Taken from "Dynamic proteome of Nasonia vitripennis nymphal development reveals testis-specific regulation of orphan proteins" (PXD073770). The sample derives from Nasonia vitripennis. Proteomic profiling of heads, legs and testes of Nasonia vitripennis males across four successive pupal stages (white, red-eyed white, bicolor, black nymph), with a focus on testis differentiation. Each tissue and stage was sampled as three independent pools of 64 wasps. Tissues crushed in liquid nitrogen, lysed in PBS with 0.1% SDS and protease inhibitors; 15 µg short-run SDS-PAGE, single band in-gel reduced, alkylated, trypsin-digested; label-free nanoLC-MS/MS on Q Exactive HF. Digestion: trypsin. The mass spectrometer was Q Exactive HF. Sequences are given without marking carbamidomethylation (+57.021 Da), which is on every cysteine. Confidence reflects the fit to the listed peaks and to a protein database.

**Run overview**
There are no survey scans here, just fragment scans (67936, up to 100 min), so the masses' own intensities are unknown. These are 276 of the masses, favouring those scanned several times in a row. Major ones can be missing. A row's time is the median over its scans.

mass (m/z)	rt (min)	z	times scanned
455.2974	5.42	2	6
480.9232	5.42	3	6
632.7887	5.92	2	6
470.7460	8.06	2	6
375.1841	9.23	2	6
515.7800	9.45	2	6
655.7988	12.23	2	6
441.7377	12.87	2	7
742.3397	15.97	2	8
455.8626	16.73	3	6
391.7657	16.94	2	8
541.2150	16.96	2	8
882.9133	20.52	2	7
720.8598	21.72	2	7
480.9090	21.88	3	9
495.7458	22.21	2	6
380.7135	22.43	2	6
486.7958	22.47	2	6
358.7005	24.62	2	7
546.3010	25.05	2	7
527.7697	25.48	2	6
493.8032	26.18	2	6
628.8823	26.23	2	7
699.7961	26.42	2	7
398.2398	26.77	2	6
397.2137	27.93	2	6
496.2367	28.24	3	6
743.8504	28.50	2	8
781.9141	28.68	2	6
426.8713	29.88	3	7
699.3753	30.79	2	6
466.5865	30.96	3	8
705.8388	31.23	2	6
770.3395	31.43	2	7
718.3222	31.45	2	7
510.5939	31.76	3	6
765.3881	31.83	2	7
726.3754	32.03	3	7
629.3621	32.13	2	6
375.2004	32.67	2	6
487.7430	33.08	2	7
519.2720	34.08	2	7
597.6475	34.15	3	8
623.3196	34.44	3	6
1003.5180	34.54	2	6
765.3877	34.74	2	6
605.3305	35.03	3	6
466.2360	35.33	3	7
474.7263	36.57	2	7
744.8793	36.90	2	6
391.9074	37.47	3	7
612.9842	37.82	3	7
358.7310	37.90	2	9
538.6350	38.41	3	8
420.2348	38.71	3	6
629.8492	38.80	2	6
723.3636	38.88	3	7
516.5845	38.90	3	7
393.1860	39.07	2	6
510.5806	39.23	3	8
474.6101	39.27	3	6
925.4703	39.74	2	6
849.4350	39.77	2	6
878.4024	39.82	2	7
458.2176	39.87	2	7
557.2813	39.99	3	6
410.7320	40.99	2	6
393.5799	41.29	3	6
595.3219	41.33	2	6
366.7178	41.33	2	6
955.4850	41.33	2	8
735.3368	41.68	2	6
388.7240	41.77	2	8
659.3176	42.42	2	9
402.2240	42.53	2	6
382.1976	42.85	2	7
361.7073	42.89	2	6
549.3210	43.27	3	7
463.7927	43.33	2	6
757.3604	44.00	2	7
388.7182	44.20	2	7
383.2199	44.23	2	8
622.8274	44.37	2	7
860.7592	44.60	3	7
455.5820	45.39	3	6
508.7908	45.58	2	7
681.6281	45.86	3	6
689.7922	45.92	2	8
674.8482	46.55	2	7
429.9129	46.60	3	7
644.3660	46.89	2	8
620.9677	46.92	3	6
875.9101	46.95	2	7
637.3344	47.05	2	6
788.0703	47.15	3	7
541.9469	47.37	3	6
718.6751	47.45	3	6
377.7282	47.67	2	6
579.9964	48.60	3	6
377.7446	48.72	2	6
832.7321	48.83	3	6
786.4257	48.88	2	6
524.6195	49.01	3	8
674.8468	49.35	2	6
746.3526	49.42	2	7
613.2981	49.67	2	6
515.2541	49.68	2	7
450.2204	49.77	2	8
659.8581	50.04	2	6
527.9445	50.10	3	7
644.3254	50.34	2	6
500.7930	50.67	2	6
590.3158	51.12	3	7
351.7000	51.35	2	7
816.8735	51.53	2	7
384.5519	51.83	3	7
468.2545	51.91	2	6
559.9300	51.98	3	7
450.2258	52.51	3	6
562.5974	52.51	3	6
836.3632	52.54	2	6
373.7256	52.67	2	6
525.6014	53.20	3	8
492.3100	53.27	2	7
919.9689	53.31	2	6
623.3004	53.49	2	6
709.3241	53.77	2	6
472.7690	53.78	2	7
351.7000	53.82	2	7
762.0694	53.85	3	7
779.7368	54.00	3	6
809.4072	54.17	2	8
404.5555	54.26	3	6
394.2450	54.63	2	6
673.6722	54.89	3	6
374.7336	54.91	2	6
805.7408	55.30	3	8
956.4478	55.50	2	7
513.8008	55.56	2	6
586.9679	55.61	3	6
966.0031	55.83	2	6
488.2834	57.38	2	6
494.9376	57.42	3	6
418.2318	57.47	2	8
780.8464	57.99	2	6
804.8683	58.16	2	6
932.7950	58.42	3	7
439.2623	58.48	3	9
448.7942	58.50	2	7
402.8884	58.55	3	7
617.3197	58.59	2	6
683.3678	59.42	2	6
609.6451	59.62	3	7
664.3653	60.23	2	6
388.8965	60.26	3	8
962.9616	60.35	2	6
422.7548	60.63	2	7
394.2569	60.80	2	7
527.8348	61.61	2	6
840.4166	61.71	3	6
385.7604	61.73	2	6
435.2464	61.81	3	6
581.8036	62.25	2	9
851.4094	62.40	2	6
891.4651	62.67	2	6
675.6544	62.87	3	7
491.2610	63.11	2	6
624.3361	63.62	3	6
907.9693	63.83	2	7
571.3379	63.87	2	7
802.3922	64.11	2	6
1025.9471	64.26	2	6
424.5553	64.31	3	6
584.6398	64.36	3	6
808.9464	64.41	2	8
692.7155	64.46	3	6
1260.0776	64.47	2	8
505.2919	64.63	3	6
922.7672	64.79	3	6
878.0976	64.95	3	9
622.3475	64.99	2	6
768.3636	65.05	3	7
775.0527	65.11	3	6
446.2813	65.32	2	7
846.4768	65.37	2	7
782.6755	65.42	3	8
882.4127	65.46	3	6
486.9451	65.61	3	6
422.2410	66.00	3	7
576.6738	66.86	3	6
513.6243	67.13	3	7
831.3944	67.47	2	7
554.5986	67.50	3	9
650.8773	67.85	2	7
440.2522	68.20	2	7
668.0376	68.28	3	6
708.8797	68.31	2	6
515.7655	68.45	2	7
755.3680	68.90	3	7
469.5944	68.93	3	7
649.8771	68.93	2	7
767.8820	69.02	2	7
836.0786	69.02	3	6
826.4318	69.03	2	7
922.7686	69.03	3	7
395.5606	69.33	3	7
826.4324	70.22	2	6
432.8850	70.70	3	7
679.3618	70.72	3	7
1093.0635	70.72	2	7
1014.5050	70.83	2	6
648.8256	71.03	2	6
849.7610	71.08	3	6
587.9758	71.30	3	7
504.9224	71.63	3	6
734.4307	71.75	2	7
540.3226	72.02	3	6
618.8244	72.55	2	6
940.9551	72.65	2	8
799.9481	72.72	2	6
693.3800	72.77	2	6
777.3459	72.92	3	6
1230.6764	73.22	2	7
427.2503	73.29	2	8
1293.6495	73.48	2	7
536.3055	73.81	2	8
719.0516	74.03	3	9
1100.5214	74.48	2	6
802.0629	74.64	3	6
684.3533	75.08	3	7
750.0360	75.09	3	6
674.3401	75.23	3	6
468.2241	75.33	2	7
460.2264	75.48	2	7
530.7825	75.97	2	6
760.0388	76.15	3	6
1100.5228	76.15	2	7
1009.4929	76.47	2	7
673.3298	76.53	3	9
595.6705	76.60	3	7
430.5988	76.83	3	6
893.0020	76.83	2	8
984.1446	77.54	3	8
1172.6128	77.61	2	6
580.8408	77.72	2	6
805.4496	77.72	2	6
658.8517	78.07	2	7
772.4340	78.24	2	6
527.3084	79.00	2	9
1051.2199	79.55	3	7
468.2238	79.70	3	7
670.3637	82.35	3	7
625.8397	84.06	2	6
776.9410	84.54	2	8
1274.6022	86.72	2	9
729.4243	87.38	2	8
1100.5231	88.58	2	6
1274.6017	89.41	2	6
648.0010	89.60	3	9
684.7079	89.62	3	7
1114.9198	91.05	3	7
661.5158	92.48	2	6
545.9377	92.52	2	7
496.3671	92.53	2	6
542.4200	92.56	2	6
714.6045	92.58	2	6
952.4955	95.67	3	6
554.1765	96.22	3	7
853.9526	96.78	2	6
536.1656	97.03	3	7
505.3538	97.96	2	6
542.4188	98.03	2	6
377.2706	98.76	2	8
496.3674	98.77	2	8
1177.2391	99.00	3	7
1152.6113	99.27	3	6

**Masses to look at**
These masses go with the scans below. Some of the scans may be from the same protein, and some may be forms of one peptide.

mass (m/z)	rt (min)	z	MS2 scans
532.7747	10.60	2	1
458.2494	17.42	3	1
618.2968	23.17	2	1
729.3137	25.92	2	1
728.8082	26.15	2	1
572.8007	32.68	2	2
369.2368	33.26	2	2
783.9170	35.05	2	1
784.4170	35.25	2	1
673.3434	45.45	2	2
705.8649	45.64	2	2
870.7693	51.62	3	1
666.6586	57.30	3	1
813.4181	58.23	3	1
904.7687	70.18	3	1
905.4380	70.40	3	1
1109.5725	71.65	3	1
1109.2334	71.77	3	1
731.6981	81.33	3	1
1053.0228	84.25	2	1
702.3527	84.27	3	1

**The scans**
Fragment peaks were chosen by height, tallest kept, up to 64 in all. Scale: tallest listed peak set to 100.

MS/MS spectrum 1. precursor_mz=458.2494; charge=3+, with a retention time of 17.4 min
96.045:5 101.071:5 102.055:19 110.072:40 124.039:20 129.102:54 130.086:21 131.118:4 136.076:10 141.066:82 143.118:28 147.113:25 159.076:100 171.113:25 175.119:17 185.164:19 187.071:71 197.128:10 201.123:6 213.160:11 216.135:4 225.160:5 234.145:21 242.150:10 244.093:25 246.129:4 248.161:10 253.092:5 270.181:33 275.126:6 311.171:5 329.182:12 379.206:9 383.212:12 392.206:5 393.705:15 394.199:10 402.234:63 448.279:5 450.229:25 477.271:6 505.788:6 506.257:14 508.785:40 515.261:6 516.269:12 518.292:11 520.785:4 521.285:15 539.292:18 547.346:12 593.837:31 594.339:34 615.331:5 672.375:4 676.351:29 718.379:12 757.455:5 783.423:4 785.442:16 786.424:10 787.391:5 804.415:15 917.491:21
Plausible peptides:
#1 GEGLVLQHHPASK	99%
Peaks accounted for: 101.071: Q immonium, 102.055: E immonium, 110.072: H immonium, 129.102: y1-H2O, 130.086: y1-NH3, 143.118: internal-GL-CO, 147.113: y1, 159.076: a2, 171.113: internal-GL, 185.164: internal-LV-CO, 187.071: b2, 213.160: internal-LV, 216.135: y2-H2O, 234.145: y2, 242.150: internal-LQ, 244.093: b3, 270.181: internal-GLV, 275.126: internal-HH, 379.206: internal-LQH, 393.705: y7-H2O++, 394.199: y7-NH3++, 402.234: y4, 508.785: y9++, 516.269: internal-LQHH, 521.285: y5-H2O, 539.292: y5, 593.837: y11++, 594.339: y11++ isotope, 676.351: y6, 787.391: y7-NH3, 804.415: y7, 917.491: y8

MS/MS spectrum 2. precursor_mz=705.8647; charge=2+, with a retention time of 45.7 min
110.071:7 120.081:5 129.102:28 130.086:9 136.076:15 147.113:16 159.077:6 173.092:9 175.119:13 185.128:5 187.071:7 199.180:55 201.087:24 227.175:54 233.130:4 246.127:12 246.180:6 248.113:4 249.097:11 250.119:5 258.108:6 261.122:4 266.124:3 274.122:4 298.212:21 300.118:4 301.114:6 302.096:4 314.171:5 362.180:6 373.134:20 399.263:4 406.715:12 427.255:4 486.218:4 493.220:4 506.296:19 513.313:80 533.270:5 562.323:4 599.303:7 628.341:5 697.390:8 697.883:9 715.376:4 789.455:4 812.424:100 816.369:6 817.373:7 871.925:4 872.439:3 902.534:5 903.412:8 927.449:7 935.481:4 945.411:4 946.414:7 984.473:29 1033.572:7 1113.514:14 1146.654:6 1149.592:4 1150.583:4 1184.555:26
Plausible peptides:
#1 LLAEGDPSDPQLR	99%
Peaks accounted for: 159.077: internal-EG-CO, 173.092: internal-AE-CO, 175.119: y1, 185.128: internal-LA, 187.071: internal-EG, 199.180: a2, 201.087: internal-AE, 227.175: b2, 258.108: internal-AEG, 298.212: b3, 300.118: internal-DPS, 302.096: internal-EGD, 314.171: internal-LAE, 373.134: internal-AEGD, 399.263: a4, 406.715: y7++, 427.255: b4, 513.313: y4, 599.303: b6, 628.341: y5, 715.376: y6, 812.424: y7, 927.449: y8, 984.473: y9, 1113.514: y10, 1184.555: y11

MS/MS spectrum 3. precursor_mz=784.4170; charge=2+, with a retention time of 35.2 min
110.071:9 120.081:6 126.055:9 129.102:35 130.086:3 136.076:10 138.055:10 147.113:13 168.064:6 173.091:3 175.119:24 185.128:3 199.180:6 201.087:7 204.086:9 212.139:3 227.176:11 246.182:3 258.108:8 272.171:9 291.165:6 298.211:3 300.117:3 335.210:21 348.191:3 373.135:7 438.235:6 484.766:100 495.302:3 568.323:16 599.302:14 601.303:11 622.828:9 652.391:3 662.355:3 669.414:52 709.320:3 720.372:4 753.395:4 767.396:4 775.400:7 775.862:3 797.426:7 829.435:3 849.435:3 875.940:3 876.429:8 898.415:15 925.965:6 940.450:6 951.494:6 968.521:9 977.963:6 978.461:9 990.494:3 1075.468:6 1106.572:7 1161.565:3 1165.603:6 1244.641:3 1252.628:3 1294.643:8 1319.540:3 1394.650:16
Plausible peptides:
#1 LLAEGDPSDPQLRR via the M+1 peak	75%
Peaks accounted for: 173.091: internal-AE-CO, 175.119: y1, 185.128: internal-LA, 199.180: a2, 201.087: internal-AE, 227.176: b2, 258.108: internal-AEG, 298.211: b3, 300.117: internal-DPS, 373.135: internal-AEGD, 484.766: y8++, 495.302: internal-PQLR, 599.302: b6, 652.391: y5-NH3, 669.414: y5, 775.400: precursor-NH3++, 898.415: b9, 951.494: y8-NH3, 968.521: y8

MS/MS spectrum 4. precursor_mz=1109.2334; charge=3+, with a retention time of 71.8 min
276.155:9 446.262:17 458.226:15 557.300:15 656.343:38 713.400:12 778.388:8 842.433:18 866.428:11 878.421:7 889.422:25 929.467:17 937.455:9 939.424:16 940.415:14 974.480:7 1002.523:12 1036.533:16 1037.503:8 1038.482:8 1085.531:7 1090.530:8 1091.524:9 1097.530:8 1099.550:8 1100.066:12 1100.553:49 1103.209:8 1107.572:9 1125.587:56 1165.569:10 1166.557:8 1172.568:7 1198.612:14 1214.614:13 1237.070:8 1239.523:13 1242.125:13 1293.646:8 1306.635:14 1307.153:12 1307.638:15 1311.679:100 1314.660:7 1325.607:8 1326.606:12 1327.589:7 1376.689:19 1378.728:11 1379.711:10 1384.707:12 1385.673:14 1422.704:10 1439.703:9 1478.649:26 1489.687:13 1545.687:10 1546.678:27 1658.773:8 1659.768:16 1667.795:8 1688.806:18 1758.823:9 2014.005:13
Plausible peptides:
#1 VKNSQGVESPVPGVCFSLQPPDKEALDAVEK via the M+1 peak	90%
Peaks accounted for: 276.155: y2, 446.262: y4, 557.300: b5, 656.343: y12++, 713.400: b7, 842.433: b8, 878.421: b17-NH3++, 929.467: b9, 1099.550: y10-H2O, 1100.553: y20++, 1103.209: precursor-NH3+++, 1107.572: b11-H2O, 1125.587: b11, 1198.612: y22++, 1214.614: y11, 1242.125: y23++, 1306.635: y24++, 1311.679: y12, 1378.728: b14, 1384.707: y26++, 1422.704: y13-NH3, 1439.703: y27-H2O++, 2014.005: b19

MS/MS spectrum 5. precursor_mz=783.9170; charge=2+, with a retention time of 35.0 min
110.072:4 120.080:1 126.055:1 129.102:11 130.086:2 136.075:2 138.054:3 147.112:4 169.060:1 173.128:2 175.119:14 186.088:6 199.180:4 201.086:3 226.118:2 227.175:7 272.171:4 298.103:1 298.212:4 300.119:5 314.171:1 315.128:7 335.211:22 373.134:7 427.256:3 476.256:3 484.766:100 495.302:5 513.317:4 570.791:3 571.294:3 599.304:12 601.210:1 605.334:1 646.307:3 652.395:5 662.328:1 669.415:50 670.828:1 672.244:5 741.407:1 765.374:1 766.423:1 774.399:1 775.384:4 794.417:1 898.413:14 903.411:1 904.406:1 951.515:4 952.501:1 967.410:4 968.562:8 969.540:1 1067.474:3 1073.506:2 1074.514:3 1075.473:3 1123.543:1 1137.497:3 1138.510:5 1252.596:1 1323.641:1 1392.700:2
Relative to scan 2, the neutral mass is about 156.10 Da heavier. The peaks in common include scan 2's b2, b3, b4, b6 and y1. Moved by the same mass, divided by the ion's charge: that scan's y4 to 669.415 (y5 here), y7++ to 484.766 (y8++ here).
Plausible peptides:
#1 LLAEGDPSDPQLRR	99%
Peaks accounted for: 175.119: y1, 199.180: a2, 201.086: internal-AE, 226.118: internal-PQ, 227.175: b2, 298.212: b3, 300.119: internal-DPS, 314.171: internal-LAE, 373.134: internal-AEGD, 427.256: b4, 476.256: y8-NH3++, 484.766: y8++, 495.302: internal-PQLR, 570.791: y10++, 571.294: y10++ isotope, 599.304: b6, 652.395: y5-NH3, 669.415: y5, 670.828: y12++, 765.374: b8-H2O, 898.413: b9, 1252.596: y11-NH3, 1392.700: b13

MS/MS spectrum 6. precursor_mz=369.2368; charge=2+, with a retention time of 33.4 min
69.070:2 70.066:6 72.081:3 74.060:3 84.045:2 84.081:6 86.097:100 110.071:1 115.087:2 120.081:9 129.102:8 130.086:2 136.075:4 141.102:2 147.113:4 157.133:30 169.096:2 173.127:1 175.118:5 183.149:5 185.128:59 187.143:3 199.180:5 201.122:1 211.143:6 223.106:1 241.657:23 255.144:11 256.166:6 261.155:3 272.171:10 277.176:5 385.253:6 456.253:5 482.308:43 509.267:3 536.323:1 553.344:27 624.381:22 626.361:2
Plausible peptides:
#1 IAAPLPR	99%
Peaks accounted for: 70.066: P immonium, 86.097: L/I immonium, 141.102: internal-AP-CO, 157.133: a2, 169.096: internal-AP, 175.118: y1, 183.149: internal-PL-CO, 185.128: b2, 211.143: internal-PL, 241.657: y4++, 255.144: y2-NH3, 256.166: b3, 272.171: y2, 277.176: y5++, 385.253: y3, 482.308: y4, 536.323: y5-NH3, 553.344: y5, 624.381: y6

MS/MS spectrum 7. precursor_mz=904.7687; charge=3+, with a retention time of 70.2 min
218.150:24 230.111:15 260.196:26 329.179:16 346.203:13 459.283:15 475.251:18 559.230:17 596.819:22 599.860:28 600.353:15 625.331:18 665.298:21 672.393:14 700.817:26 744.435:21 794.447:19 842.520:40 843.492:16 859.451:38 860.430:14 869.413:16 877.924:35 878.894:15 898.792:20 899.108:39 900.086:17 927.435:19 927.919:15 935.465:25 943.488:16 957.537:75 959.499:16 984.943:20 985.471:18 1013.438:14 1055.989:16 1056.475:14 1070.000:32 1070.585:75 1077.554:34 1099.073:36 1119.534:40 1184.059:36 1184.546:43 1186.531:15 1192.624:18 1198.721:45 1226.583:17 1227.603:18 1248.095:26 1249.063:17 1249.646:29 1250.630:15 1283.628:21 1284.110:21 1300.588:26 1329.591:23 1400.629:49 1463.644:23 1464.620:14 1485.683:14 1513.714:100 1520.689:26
Plausible peptides:
#1 GMQELRDELNNYGPHVDGLVEQAK	90%
Peaks accounted for: 218.150: y2, 329.179: y3-NH3, 346.203: y3, 475.251: y4, 596.819: y11++, 625.331: y12++, 744.435: y7, 859.451: y8, 899.108: precursor-NH3+++, 927.435: b16++, 984.943: b17++, 1013.438: b18++, 1070.000: b19++, 1077.554: y10-H2O, 1119.534: b20++, 1184.059: b21++, 1186.531: b10, 1192.624: y11, 1248.095: b22++, 1249.646: y12, 1283.628: b23++, 1300.588: b11, 1463.644: b12, 1520.689: b13
Looks chimeric with: TDDQVVQREEEAIKIDGLNVAQIK/3 at m/z 904.48, with 260.196: y2, 957.537: y9, 1198.721: y11, 1329.591: b11, 1400.629: b12, 1513.714: b13

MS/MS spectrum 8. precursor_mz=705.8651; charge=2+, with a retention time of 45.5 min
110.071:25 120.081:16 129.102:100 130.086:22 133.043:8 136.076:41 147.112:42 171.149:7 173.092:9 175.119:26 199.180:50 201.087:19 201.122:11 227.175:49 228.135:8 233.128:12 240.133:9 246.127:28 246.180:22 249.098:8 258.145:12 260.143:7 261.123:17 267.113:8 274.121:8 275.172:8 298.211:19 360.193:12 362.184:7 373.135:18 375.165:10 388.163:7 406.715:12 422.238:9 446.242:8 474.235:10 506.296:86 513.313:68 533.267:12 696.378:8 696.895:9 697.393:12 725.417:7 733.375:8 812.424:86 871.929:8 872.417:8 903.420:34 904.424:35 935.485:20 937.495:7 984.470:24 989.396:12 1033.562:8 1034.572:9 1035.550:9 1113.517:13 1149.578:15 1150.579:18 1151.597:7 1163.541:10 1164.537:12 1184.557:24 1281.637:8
The same precursor as scan 2 and at about the same time. Shared peaks include scan 2's b3, y1, y4, y7, y7++, y9, y10 and y11.
Plausible peptides:
#1 LLAEGDPSDPQLR	99%
Peaks accounted for: 175.119: y1, 199.180: a2, 227.175: b2, 298.211: b3, 373.135: internal-AEGD, 406.715: y7++, 513.313: y4, 812.424: y7, 984.470: y9, 1113.517: y10, 1184.557: y11

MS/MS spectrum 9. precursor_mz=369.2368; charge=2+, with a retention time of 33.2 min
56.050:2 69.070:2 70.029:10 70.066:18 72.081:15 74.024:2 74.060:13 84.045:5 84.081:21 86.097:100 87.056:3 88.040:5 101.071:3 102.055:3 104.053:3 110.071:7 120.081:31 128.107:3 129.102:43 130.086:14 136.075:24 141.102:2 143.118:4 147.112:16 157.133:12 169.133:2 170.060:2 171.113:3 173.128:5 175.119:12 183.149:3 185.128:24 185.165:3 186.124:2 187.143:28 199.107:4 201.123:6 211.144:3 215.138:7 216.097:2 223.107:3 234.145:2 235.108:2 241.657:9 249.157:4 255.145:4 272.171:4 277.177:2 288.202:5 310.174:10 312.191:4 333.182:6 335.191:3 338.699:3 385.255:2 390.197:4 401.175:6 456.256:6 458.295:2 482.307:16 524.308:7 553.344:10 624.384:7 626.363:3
Same precursor as scan 6 and at about the same time. Recurring here: that scan's y1, y2, y3, y4, y4++, y5, y5++ and y6.
Plausible peptides:
#1 IAAPLPR	99%
Peaks accounted for: 70.066: P immonium, 86.097: L/I immonium, 157.133: a2, 175.119: y1, 185.128: b2, 241.657: y4++, 255.145: y2-NH3, 272.171: y2, 277.177: y5++, 385.255: y3, 482.307: y4, 553.344: y5, 624.384: y6

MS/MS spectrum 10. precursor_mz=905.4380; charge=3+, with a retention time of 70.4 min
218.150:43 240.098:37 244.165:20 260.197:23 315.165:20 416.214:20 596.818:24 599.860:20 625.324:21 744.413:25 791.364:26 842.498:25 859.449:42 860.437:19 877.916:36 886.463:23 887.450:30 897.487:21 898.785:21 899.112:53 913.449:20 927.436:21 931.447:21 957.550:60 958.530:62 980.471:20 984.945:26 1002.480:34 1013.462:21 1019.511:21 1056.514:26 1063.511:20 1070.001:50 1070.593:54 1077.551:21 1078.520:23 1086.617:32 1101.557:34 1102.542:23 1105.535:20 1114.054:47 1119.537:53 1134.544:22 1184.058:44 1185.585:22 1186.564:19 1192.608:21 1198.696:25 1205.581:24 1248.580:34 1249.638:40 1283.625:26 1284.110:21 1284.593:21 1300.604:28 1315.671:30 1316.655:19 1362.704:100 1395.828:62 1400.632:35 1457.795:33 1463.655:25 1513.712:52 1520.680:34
Plausible peptides:
#1 GMQELRDELNNYGPHVDGLVEQAK via the M+2 peak	99%
Peaks accounted for: 218.150: y2, 596.818: y11++, 625.324: y12++, 744.413: y7, 859.449: y8, 877.916: b15++, 898.785: precursor-H2O+++, 899.112: precursor-NH3+++, 927.436: b16++, 958.530: y9, 984.945: b17++, 1013.462: b18++, 1070.001: b19++, 1077.551: y19++, 1119.537: b20++, 1184.058: b21++, 1186.564: b10, 1249.638: y12, 1283.625: b23++, 1300.604: b11, 1463.655: b12, 1520.680: b13

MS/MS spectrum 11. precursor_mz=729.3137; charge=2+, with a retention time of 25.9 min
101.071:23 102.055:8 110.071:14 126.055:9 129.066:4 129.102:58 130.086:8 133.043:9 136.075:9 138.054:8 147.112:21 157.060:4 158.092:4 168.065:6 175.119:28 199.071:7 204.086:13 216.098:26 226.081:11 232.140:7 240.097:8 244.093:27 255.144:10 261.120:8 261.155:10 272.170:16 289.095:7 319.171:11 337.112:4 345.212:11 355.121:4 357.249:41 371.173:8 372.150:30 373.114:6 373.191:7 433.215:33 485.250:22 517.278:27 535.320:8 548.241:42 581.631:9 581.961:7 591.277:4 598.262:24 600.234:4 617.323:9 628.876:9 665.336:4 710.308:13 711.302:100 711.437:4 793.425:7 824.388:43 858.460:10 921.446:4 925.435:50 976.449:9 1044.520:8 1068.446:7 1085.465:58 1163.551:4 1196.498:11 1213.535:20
Plausible peptides:
#1 NEQCTLYDNSGR via the M+1 peak	99%
Peaks accounted for: 101.071: Q immonium, 102.055: E immonium, 133.043: C(cam) immonium, 136.075: Y immonium, 158.092: y1-NH3, 175.119: y1, 216.098: a2, 226.081: b2-H2O, 232.140: y2, 244.093: b2, 289.095: internal-QC, 319.171: y3, 355.121: b3-NH3, 372.150: b3, 433.215: y4, 548.241: y5, 598.262: y10-H2O++, 711.302: y6, 824.388: y7, 925.435: y8, 1068.446: y9-NH3, 1085.465: y9, 1196.498: y10-NH3

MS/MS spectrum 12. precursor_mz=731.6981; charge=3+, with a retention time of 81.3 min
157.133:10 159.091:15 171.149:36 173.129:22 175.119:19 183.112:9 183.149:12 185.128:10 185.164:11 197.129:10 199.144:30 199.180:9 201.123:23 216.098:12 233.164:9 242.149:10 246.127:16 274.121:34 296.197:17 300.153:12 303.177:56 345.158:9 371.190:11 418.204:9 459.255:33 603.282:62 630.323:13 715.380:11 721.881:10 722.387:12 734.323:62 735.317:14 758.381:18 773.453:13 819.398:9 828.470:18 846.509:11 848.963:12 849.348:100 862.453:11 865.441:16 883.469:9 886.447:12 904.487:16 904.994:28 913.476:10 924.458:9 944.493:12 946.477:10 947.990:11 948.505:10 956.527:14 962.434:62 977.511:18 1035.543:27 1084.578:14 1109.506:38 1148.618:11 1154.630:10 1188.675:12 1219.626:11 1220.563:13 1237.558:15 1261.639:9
Plausible peptides:
#1 VVKDWSLQQFLDMGQDQR	99%
Peaks accounted for: 159.091: W immonium, 171.149: a2, 173.129: internal-SL-CO, 175.119: y1, 183.112: internal-SL-H2O, 199.144: b2, 201.123: internal-SL, 242.149: internal-LQ, 303.177: y2, 418.204: y3, 603.282: y5, 715.380: b6, 734.323: y6, 828.470: b7, 849.348: y7, 956.527: b8, 962.434: y8, 1084.578: b9, 1109.506: y9, 1237.558: y10

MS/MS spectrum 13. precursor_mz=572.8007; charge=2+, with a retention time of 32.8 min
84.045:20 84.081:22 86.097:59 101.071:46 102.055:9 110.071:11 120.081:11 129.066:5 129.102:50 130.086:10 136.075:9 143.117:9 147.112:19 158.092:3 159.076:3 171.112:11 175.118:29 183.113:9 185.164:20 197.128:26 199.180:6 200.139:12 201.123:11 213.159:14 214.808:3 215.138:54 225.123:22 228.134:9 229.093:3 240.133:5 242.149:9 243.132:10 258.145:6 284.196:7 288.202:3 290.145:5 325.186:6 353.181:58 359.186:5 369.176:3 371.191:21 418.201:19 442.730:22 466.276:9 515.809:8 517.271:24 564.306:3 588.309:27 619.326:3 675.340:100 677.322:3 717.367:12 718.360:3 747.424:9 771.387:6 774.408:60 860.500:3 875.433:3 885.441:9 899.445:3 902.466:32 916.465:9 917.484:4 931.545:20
Plausible peptides:
#1 EIQVSAVQDR	99%
Peaks accounted for: 84.045: E-H2O immonium, 86.097: L/I immonium, 101.071: Q immonium, 102.055: a1, 143.117: internal-AV-CO, 158.092: y1-NH3, 159.076: internal-SA, 171.112: internal-AV, 175.118: y1, 200.139: internal-QV-CO, 215.138: a2, 225.123: b2-H2O, 228.134: internal-QV, 240.133: internal-VSA-H2O, 242.149: internal-IQ, 243.132: b2, 258.145: internal-VSA, 290.145: y2, 353.181: b3-H2O, 371.191: b3, 418.201: y3, 442.730: y8-H2O++, 517.271: y4, 588.309: y5, 675.340: y6, 774.408: y7, 885.441: y8-NH3, 902.466: y8
Looks chimeric with: IVAIKETLEK/2 at m/z 572.35, with 147.112: y1, 213.159: b2, 284.196: b3, 619.326: y5, 747.424: y6, 860.500: y7, 931.545: y8

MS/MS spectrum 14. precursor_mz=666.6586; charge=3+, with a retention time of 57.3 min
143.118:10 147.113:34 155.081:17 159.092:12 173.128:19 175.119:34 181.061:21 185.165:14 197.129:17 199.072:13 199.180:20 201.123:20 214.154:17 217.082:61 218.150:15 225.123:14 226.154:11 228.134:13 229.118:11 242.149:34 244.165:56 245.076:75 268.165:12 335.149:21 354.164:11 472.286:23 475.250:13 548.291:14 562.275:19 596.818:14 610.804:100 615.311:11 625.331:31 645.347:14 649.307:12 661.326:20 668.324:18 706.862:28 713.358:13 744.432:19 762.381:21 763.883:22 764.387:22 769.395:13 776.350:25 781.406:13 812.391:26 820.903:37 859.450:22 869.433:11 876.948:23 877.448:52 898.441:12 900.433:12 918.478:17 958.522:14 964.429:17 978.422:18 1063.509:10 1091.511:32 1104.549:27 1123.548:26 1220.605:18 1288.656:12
Relative to scan 7, this peptide measures about 714.33 Da lighter. Recurring here: scan 7's y2, y4, y7, y8, y11++ and y12++.
Plausible peptides:
#1 DELNNYGPHVDGLVEQAK	99%
Peaks accounted for: 147.113: y1, 201.123: y2-NH3, 217.082: a2, 218.150: y2, 245.076: b2, 475.250: y4, 548.291: y10++, 596.818: y11++, 625.331: y12++, 706.862: y13++, 744.432: y7, 763.883: y14++, 764.387: y14++ isotope, 812.391: y15-NH3++, 820.903: y15++, 859.450: y8, 877.448: y16++, 958.522: y9
Looks chimeric with: QIEVYFPPQEQDTIHR/3 at m/z 667.34, with 175.119: y1, 242.149: b2, 769.395: y6, 898.441: y7, 1123.548: y9, 1220.605: y10

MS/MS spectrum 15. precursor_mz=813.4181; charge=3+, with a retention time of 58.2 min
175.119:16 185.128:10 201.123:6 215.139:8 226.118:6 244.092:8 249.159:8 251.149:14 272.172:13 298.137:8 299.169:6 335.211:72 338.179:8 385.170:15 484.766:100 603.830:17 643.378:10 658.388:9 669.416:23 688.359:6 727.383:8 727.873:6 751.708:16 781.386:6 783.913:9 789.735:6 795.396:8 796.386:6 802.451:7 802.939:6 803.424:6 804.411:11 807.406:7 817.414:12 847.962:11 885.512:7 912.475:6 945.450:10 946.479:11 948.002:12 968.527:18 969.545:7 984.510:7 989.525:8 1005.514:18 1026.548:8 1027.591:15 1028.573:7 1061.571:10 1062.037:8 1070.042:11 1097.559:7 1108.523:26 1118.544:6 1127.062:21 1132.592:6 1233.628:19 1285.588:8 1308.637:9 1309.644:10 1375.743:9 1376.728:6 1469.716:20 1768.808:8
Plausible peptides:
#1 ALNEDAEKLLAEGDPSDPQLRR via the M+1 peak	99%
Peaks accounted for: 175.119: y1, 185.128: b2, 226.118: internal-PQ, 244.092: internal-NE, 299.169: b3, 335.211: y5++, 484.766: y8++, 669.416: y5, 751.708: y20+++, 783.913: y14++, 807.406: precursor-NH3+++, 847.962: y15++, 912.475: y16++, 948.002: y17++, 968.527: y8, 1005.514: y18++, 1070.042: y19++, 1118.544: y20-NH3++, 1127.062: y20++, 1469.716: b14, 1768.808: b17

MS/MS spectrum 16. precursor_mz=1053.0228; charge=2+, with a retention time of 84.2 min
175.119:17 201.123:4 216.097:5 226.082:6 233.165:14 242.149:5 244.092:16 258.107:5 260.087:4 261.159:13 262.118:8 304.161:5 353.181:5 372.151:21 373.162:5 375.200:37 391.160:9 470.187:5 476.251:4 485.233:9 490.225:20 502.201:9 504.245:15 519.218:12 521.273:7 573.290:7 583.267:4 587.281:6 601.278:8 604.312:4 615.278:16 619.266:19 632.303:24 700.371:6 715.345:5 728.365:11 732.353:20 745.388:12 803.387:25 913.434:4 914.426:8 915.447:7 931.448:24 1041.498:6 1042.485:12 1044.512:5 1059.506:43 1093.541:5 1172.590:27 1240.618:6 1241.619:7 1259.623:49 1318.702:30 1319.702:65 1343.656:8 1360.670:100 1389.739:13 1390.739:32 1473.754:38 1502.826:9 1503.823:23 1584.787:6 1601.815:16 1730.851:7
Plausible peptides:
#1 IFNEQITSLQQALEDAER	90%
Peaks accounted for: 175.119: y1, 201.123: internal-SL, 216.097: internal-NE-CO, 226.082: internal-NE-H2O, 233.165: a2, 242.149: internal-QI, 244.092: internal-NE, 258.107: internal-EQ, 261.159: b2, 262.118: internal-FN, 304.161: y2, 372.151: internal-NEQ, 375.200: b3, 391.160: internal-FNE, 476.251: a4, 485.233: internal-NEQI, 490.225: y4, 504.245: b4, 519.218: internal-FNEQ, 604.312: a5, 615.278: b5-NH3, 619.266: y5, 632.303: b5, 728.365: b6-NH3, 732.353: y6, 745.388: b6, 803.387: y7, 913.434: y8-H2O, 914.426: y8-NH3, 931.448: y8, 1041.498: y9-H2O, 1042.485: y9-NH3, 1044.512: precursor-NH3++, 1059.506: y9, 1172.590: y10, 1241.619: y11-H2O, 1259.623: y11, 1360.670: y12, 1473.754: y13, 1584.787: y14-NH3, 1601.815: y14, 1730.851: b15

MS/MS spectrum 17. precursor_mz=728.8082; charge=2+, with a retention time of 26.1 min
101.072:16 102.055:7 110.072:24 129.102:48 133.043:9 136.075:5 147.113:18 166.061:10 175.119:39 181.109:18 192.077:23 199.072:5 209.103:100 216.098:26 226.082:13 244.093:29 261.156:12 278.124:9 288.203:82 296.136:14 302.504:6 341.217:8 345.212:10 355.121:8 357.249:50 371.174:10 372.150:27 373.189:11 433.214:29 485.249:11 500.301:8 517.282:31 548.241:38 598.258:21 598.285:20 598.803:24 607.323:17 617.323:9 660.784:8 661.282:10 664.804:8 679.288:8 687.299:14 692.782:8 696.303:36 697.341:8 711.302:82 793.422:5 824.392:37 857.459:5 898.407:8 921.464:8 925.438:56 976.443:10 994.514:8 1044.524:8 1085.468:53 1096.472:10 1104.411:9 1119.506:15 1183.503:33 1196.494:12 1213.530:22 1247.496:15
Plausible peptides:
#1 NEQCTLYDNSGR	99%
Peaks accounted for: 101.072: Q immonium, 102.055: E immonium, 133.043: C(cam) immonium, 136.075: Y immonium, 175.119: y1, 216.098: a2, 226.082: b2-H2O, 244.093: b2, 355.121: b3-NH3, 372.150: b3, 433.214: y4, 548.241: y5, 598.258: y10-H2O++, 711.302: y6, 824.392: y7, 925.438: y8, 1085.468: y9, 1196.494: y10-NH3, 1213.530: y10

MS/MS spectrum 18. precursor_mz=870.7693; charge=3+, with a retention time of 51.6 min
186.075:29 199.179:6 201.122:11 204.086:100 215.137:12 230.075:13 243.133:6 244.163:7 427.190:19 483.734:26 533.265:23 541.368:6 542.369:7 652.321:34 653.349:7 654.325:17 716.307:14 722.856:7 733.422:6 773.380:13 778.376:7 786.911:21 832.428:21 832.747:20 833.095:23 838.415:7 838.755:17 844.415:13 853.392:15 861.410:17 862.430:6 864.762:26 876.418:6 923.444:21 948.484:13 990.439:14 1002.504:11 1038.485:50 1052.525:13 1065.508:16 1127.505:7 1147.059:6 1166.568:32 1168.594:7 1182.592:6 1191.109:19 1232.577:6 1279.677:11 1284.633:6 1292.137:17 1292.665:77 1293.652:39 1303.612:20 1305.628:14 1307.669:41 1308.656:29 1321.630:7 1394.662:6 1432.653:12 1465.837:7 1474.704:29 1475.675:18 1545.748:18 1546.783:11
Plausible peptides:
#1 DRDSLEHLVLEHKDYEQSLQR	90%
Peaks accounted for: 427.190: b7++, 483.734: b8++, 533.265: b9++, 652.321: y10++, 654.325: b11++, 716.307: b6, 722.856: b12++, 773.380: y12++, 778.376: b13-NH3++, 786.911: b13++, 844.415: b14++, 853.392: b7, 864.762: precursor-H2O+++, 923.444: y7, 1038.485: y8, 1065.508: b9, 1166.568: y9, 1303.612: y10, 1307.669: b11, 1432.653: y11, 1545.748: y12

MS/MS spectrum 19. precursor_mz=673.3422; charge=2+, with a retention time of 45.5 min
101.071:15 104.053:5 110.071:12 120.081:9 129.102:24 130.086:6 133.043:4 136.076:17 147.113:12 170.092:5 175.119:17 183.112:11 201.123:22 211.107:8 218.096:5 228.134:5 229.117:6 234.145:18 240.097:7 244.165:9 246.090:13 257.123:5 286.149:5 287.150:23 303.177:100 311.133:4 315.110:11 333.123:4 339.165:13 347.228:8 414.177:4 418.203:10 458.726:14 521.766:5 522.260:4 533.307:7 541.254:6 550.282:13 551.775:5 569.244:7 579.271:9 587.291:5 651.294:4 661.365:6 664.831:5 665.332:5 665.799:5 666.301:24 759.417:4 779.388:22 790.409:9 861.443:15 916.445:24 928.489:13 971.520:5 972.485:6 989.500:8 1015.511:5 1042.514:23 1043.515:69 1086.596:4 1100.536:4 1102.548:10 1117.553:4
Plausible peptides:
#1 EVQQAEQWISK	99%
Peaks accounted for: 101.071: Q immonium, 129.102: y1-H2O, 130.086: y1-NH3, 147.113: y1, 201.123: a2, 211.107: b2-H2O, 229.117: b2, 234.145: y2, 339.165: b3-H2O, 347.228: y3, 533.307: y4, 550.282: y9-H2O++, 661.365: y5, 664.831: precursor-NH3++, 665.332: precursor-NH3++ isotope, 790.409: y6, 861.443: y7, 972.485: y8-NH3, 989.500: y8, 1100.536: y9-NH3, 1117.553: y9
Looks chimeric with: NMSVHLSPCFR/2 at m/z 674.32, with 175.119: y1, 246.090: b2, 333.123: b3, 579.271: y4, 666.301: y5, 779.388: y6, 916.445: y7, 1015.511: y8, 1102.548: y9

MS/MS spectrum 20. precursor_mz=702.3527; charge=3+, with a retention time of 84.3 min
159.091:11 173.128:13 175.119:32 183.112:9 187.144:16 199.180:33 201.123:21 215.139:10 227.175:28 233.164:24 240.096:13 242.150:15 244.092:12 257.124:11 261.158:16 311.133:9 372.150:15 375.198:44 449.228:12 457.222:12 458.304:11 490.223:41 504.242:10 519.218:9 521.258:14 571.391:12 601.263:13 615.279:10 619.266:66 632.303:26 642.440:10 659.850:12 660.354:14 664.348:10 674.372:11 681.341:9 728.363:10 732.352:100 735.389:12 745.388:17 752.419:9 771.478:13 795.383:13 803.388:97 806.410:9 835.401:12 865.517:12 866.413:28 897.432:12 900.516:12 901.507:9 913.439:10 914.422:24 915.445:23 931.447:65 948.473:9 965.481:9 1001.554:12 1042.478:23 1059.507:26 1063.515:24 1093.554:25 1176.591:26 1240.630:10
Same neutral mass as scan 16, in a different charge state and at about the same time. The peaks in common include that scan's b6, y1, y4, y5, y6, y7, y8 and y9.
Plausible peptides:
#1 IFNEQITSLQQALEDAER	99%
Peaks accounted for: 173.128: internal-SL-CO, 175.119: y1, 183.112: internal-SL-H2O, 187.144: internal-IT-CO, 201.123: internal-SL, 215.139: internal-IT, 233.164: a2, 242.150: internal-QI, 244.092: internal-NE, 257.124: internal-QQ, 261.158: b2, 372.150: internal-NEQ, 375.198: b3, 457.222: y8-H2O++, 490.223: y4, 504.242: b4, 519.218: internal-FNEQ, 601.263: y5-H2O, 615.279: b5-NH3, 619.266: y5, 632.303: b5, 728.363: b6-NH3, 732.352: y6, 745.388: b6, 803.388: y7, 913.439: y8-H2O, 914.422: y8-NH3, 931.447: y8, 1042.478: y9-NH3, 1059.507: y9
Looks chimeric with: IKPVAENIFGAVANYLEEK/3 at m/z 702.38, with 681.341: y5, 795.383: y6, 865.517: b8, 1093.554: y10

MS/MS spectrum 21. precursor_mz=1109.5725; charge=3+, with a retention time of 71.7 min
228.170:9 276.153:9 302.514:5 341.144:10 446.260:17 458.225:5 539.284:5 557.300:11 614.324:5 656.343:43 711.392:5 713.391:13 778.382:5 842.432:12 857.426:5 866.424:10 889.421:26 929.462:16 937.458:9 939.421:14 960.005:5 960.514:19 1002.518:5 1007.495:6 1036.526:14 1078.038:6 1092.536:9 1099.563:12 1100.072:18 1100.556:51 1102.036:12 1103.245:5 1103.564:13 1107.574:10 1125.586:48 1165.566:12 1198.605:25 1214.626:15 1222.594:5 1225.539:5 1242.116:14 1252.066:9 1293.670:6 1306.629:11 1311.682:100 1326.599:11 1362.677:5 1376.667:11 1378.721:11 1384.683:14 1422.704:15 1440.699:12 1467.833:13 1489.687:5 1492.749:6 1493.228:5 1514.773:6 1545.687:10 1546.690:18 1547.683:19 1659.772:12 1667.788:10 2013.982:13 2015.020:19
Plausible peptides:
#1 VKNSQGVESPVPGVCFSLQPPDKEALDAVEK via the M+2 peak	90%
Peaks accounted for: 228.170: b2, 276.153: y2, 446.260: y4, 539.284: b5-H2O, 557.300: b5, 614.324: b6, 656.343: y12++, 713.391: b7, 842.432: b8, 857.426: y8-NH3, 929.462: b9, 1007.495: b19++, 1099.563: y10-H2O, 1100.556: y20++, 1107.574: b11-H2O, 1125.586: b11, 1198.605: y22++, 1214.626: y11, 1242.116: y23++, 1293.670: y12-H2O, 1306.629: y24++, 1311.682: y12, 1378.721: b14, 1384.683: y26++, 1422.704: y13-NH3, 1667.788: b16-H2O, 2013.982: b19

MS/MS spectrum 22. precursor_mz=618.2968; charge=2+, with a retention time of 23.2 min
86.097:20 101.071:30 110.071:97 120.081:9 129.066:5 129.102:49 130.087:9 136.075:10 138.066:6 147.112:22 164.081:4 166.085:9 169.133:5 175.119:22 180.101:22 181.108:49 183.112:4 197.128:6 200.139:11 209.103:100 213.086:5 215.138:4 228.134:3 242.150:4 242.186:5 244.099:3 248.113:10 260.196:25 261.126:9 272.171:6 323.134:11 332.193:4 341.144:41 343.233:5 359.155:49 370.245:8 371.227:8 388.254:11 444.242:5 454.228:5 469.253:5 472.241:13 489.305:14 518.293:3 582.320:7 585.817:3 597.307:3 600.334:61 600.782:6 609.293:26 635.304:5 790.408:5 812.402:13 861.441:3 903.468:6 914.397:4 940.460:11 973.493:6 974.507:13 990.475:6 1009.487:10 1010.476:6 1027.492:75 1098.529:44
Plausible peptides:
#1 HASQSQQFFR	99%
Peaks accounted for: 101.071: Q immonium, 110.071: H immonium, 120.081: F immonium, 175.119: y1, 181.108: a2, 209.103: b2, 469.253: y3, 597.307: y4, 609.293: precursor-H2O++, 812.402: y6, 914.397: b8, 940.460: y7, 1009.487: y8-H2O, 1010.476: y8-NH3, 1027.492: y8, 1098.529: y9

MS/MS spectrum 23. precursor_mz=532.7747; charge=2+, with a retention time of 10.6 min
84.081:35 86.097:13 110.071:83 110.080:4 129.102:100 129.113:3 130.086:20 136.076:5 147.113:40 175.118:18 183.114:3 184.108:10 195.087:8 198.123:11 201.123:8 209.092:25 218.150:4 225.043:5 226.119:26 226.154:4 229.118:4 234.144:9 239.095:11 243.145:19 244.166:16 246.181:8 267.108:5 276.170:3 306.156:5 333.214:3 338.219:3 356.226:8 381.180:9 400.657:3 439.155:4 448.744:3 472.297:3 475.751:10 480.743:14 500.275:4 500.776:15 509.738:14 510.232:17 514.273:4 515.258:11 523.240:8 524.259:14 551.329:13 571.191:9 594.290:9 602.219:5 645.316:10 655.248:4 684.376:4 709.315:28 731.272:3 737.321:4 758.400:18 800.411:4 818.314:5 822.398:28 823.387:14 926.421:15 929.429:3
Plausible peptides:
#1 NKLDNVM(ox)SK	99%
Peaks accounted for: 84.081: K-NH3 immonium, 86.097: L/I immonium, 129.102: y1-H2O, 130.086: y1-NH3, 147.113: y1, 226.119: b2-NH3, 234.144: y2, 243.145: b2, 338.219: b3-H2O, 356.226: b3, 381.180: y3, 475.751: y8++, 500.776: precursor-CH4SO++, 524.259: precursor-NH3++, 594.290: y5, 645.316: y6-CH4SO, 684.376: b6, 709.315: y6, 758.400: y7-CH4SO, 822.398: y7

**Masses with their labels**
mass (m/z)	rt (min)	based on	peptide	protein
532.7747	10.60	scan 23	NKLDNVM(ox)SK	Microtubule-actin cross-linking factor 1 (A0A7M7Q4I4)
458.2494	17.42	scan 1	GEGLVLQHHPASK	Microtubule-actin cross-linking factor 1 (A0A7M7Q4I4)
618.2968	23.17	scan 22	HASQSQQFFR	Microtubule-actin cross-linking factor 1 (A0A7M7Q4I4)
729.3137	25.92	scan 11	NEQCTLYDNSGR via the M+1 peak	Microtubule-actin cross-linking factor 1 (A0A7M7Q4I4)
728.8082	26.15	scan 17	NEQCTLYDNSGR	Microtubule-actin cross-linking factor 1 (A0A7M7Q4I4)
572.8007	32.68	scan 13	EIQVSAVQDR	Microtubule-actin cross-linking factor 1 (A0A7M7Q4I4)
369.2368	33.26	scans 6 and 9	IAAPLPR	Microtubule-actin cross-linking factor 1 (A0A7M7Q4I4)
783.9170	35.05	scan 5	LLAEGDPSDPQLRR	Microtubule-actin cross-linking factor 1 (A0A7M7Q4I4)
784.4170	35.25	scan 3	LLAEGDPSDPQLRR via the M+1 peak (uncertain)	Microtubule-actin cross-linking factor 1 (A0A7M7Q4I4), if the peptide is right
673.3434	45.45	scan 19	EVQQAEQWISK	Microtubule-actin cross-linking factor 1 (A0A7M7Q4I4)
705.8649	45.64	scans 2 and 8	LLAEGDPSDPQLR	Microtubule-actin cross-linking factor 1 (A0A7M7Q4I4)
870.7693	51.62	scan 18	DRDSLEHLVLEHKDYEQSLQR	Microtubule-actin cross-linking factor 1 (A0A7M7Q4I4)
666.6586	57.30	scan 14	DELNNYGPHVDGLVEQAK	Microtubule-actin cross-linking factor 1 (A0A7M7Q4I4)
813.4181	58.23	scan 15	ALNEDAEKLLAEGDPSDPQLRR via the M+1 peak	Microtubule-actin cross-linking factor 1 (A0A7M7Q4I4)
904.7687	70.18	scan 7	GMQELRDELNNYGPHVDGLVEQAK	Microtubule-actin cross-linking factor 1 (A0A7M7Q4I4)
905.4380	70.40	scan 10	GMQELRDELNNYGPHVDGLVEQAK via the M+2 peak	Microtubule-actin cross-linking factor 1 (A0A7M7Q4I4)
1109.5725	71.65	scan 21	VKNSQGVESPVPGVCFSLQPPDKEALDAVEK via the M+2 peak	Microtubule-actin cross-linking factor 1 (A0A7M7Q4I4)
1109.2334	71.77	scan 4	VKNSQGVESPVPGVCFSLQPPDKEALDAVEK via the M+1 peak	Microtubule-actin cross-linking factor 1 (A0A7M7Q4I4)
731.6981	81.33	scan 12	VVKDWSLQQFLDMGQDQR	Microtubule-actin cross-linking factor 1 (A0A7M7Q4I4)
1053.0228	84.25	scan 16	IFNEQITSLQQALEDAER	Microtubule-actin cross-linking factor 1 (A0A7M7Q4I4)
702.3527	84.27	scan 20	IFNEQITSLQQALEDAER	Microtubule-actin cross-linking factor 1 (A0A7M7Q4I4)

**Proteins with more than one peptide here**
- Scans 1, 2, 4, 5, 6, 7, 8, 9, 10, 11, 12, 13, 14, 15, 16, 17, 18, 19, 20, 21, 22 and 23: 16 peptides of Microtubule-actin cross-linking factor 1 (A0A7M7Q4I4). These scans cover residues 674-696, 725-745, 770-793, 827-838, 843-873, 903-920, 926-947, 978-995, 1001-1028 and 1052-1060 of its 8240 residues. Scan 3 may belong here too.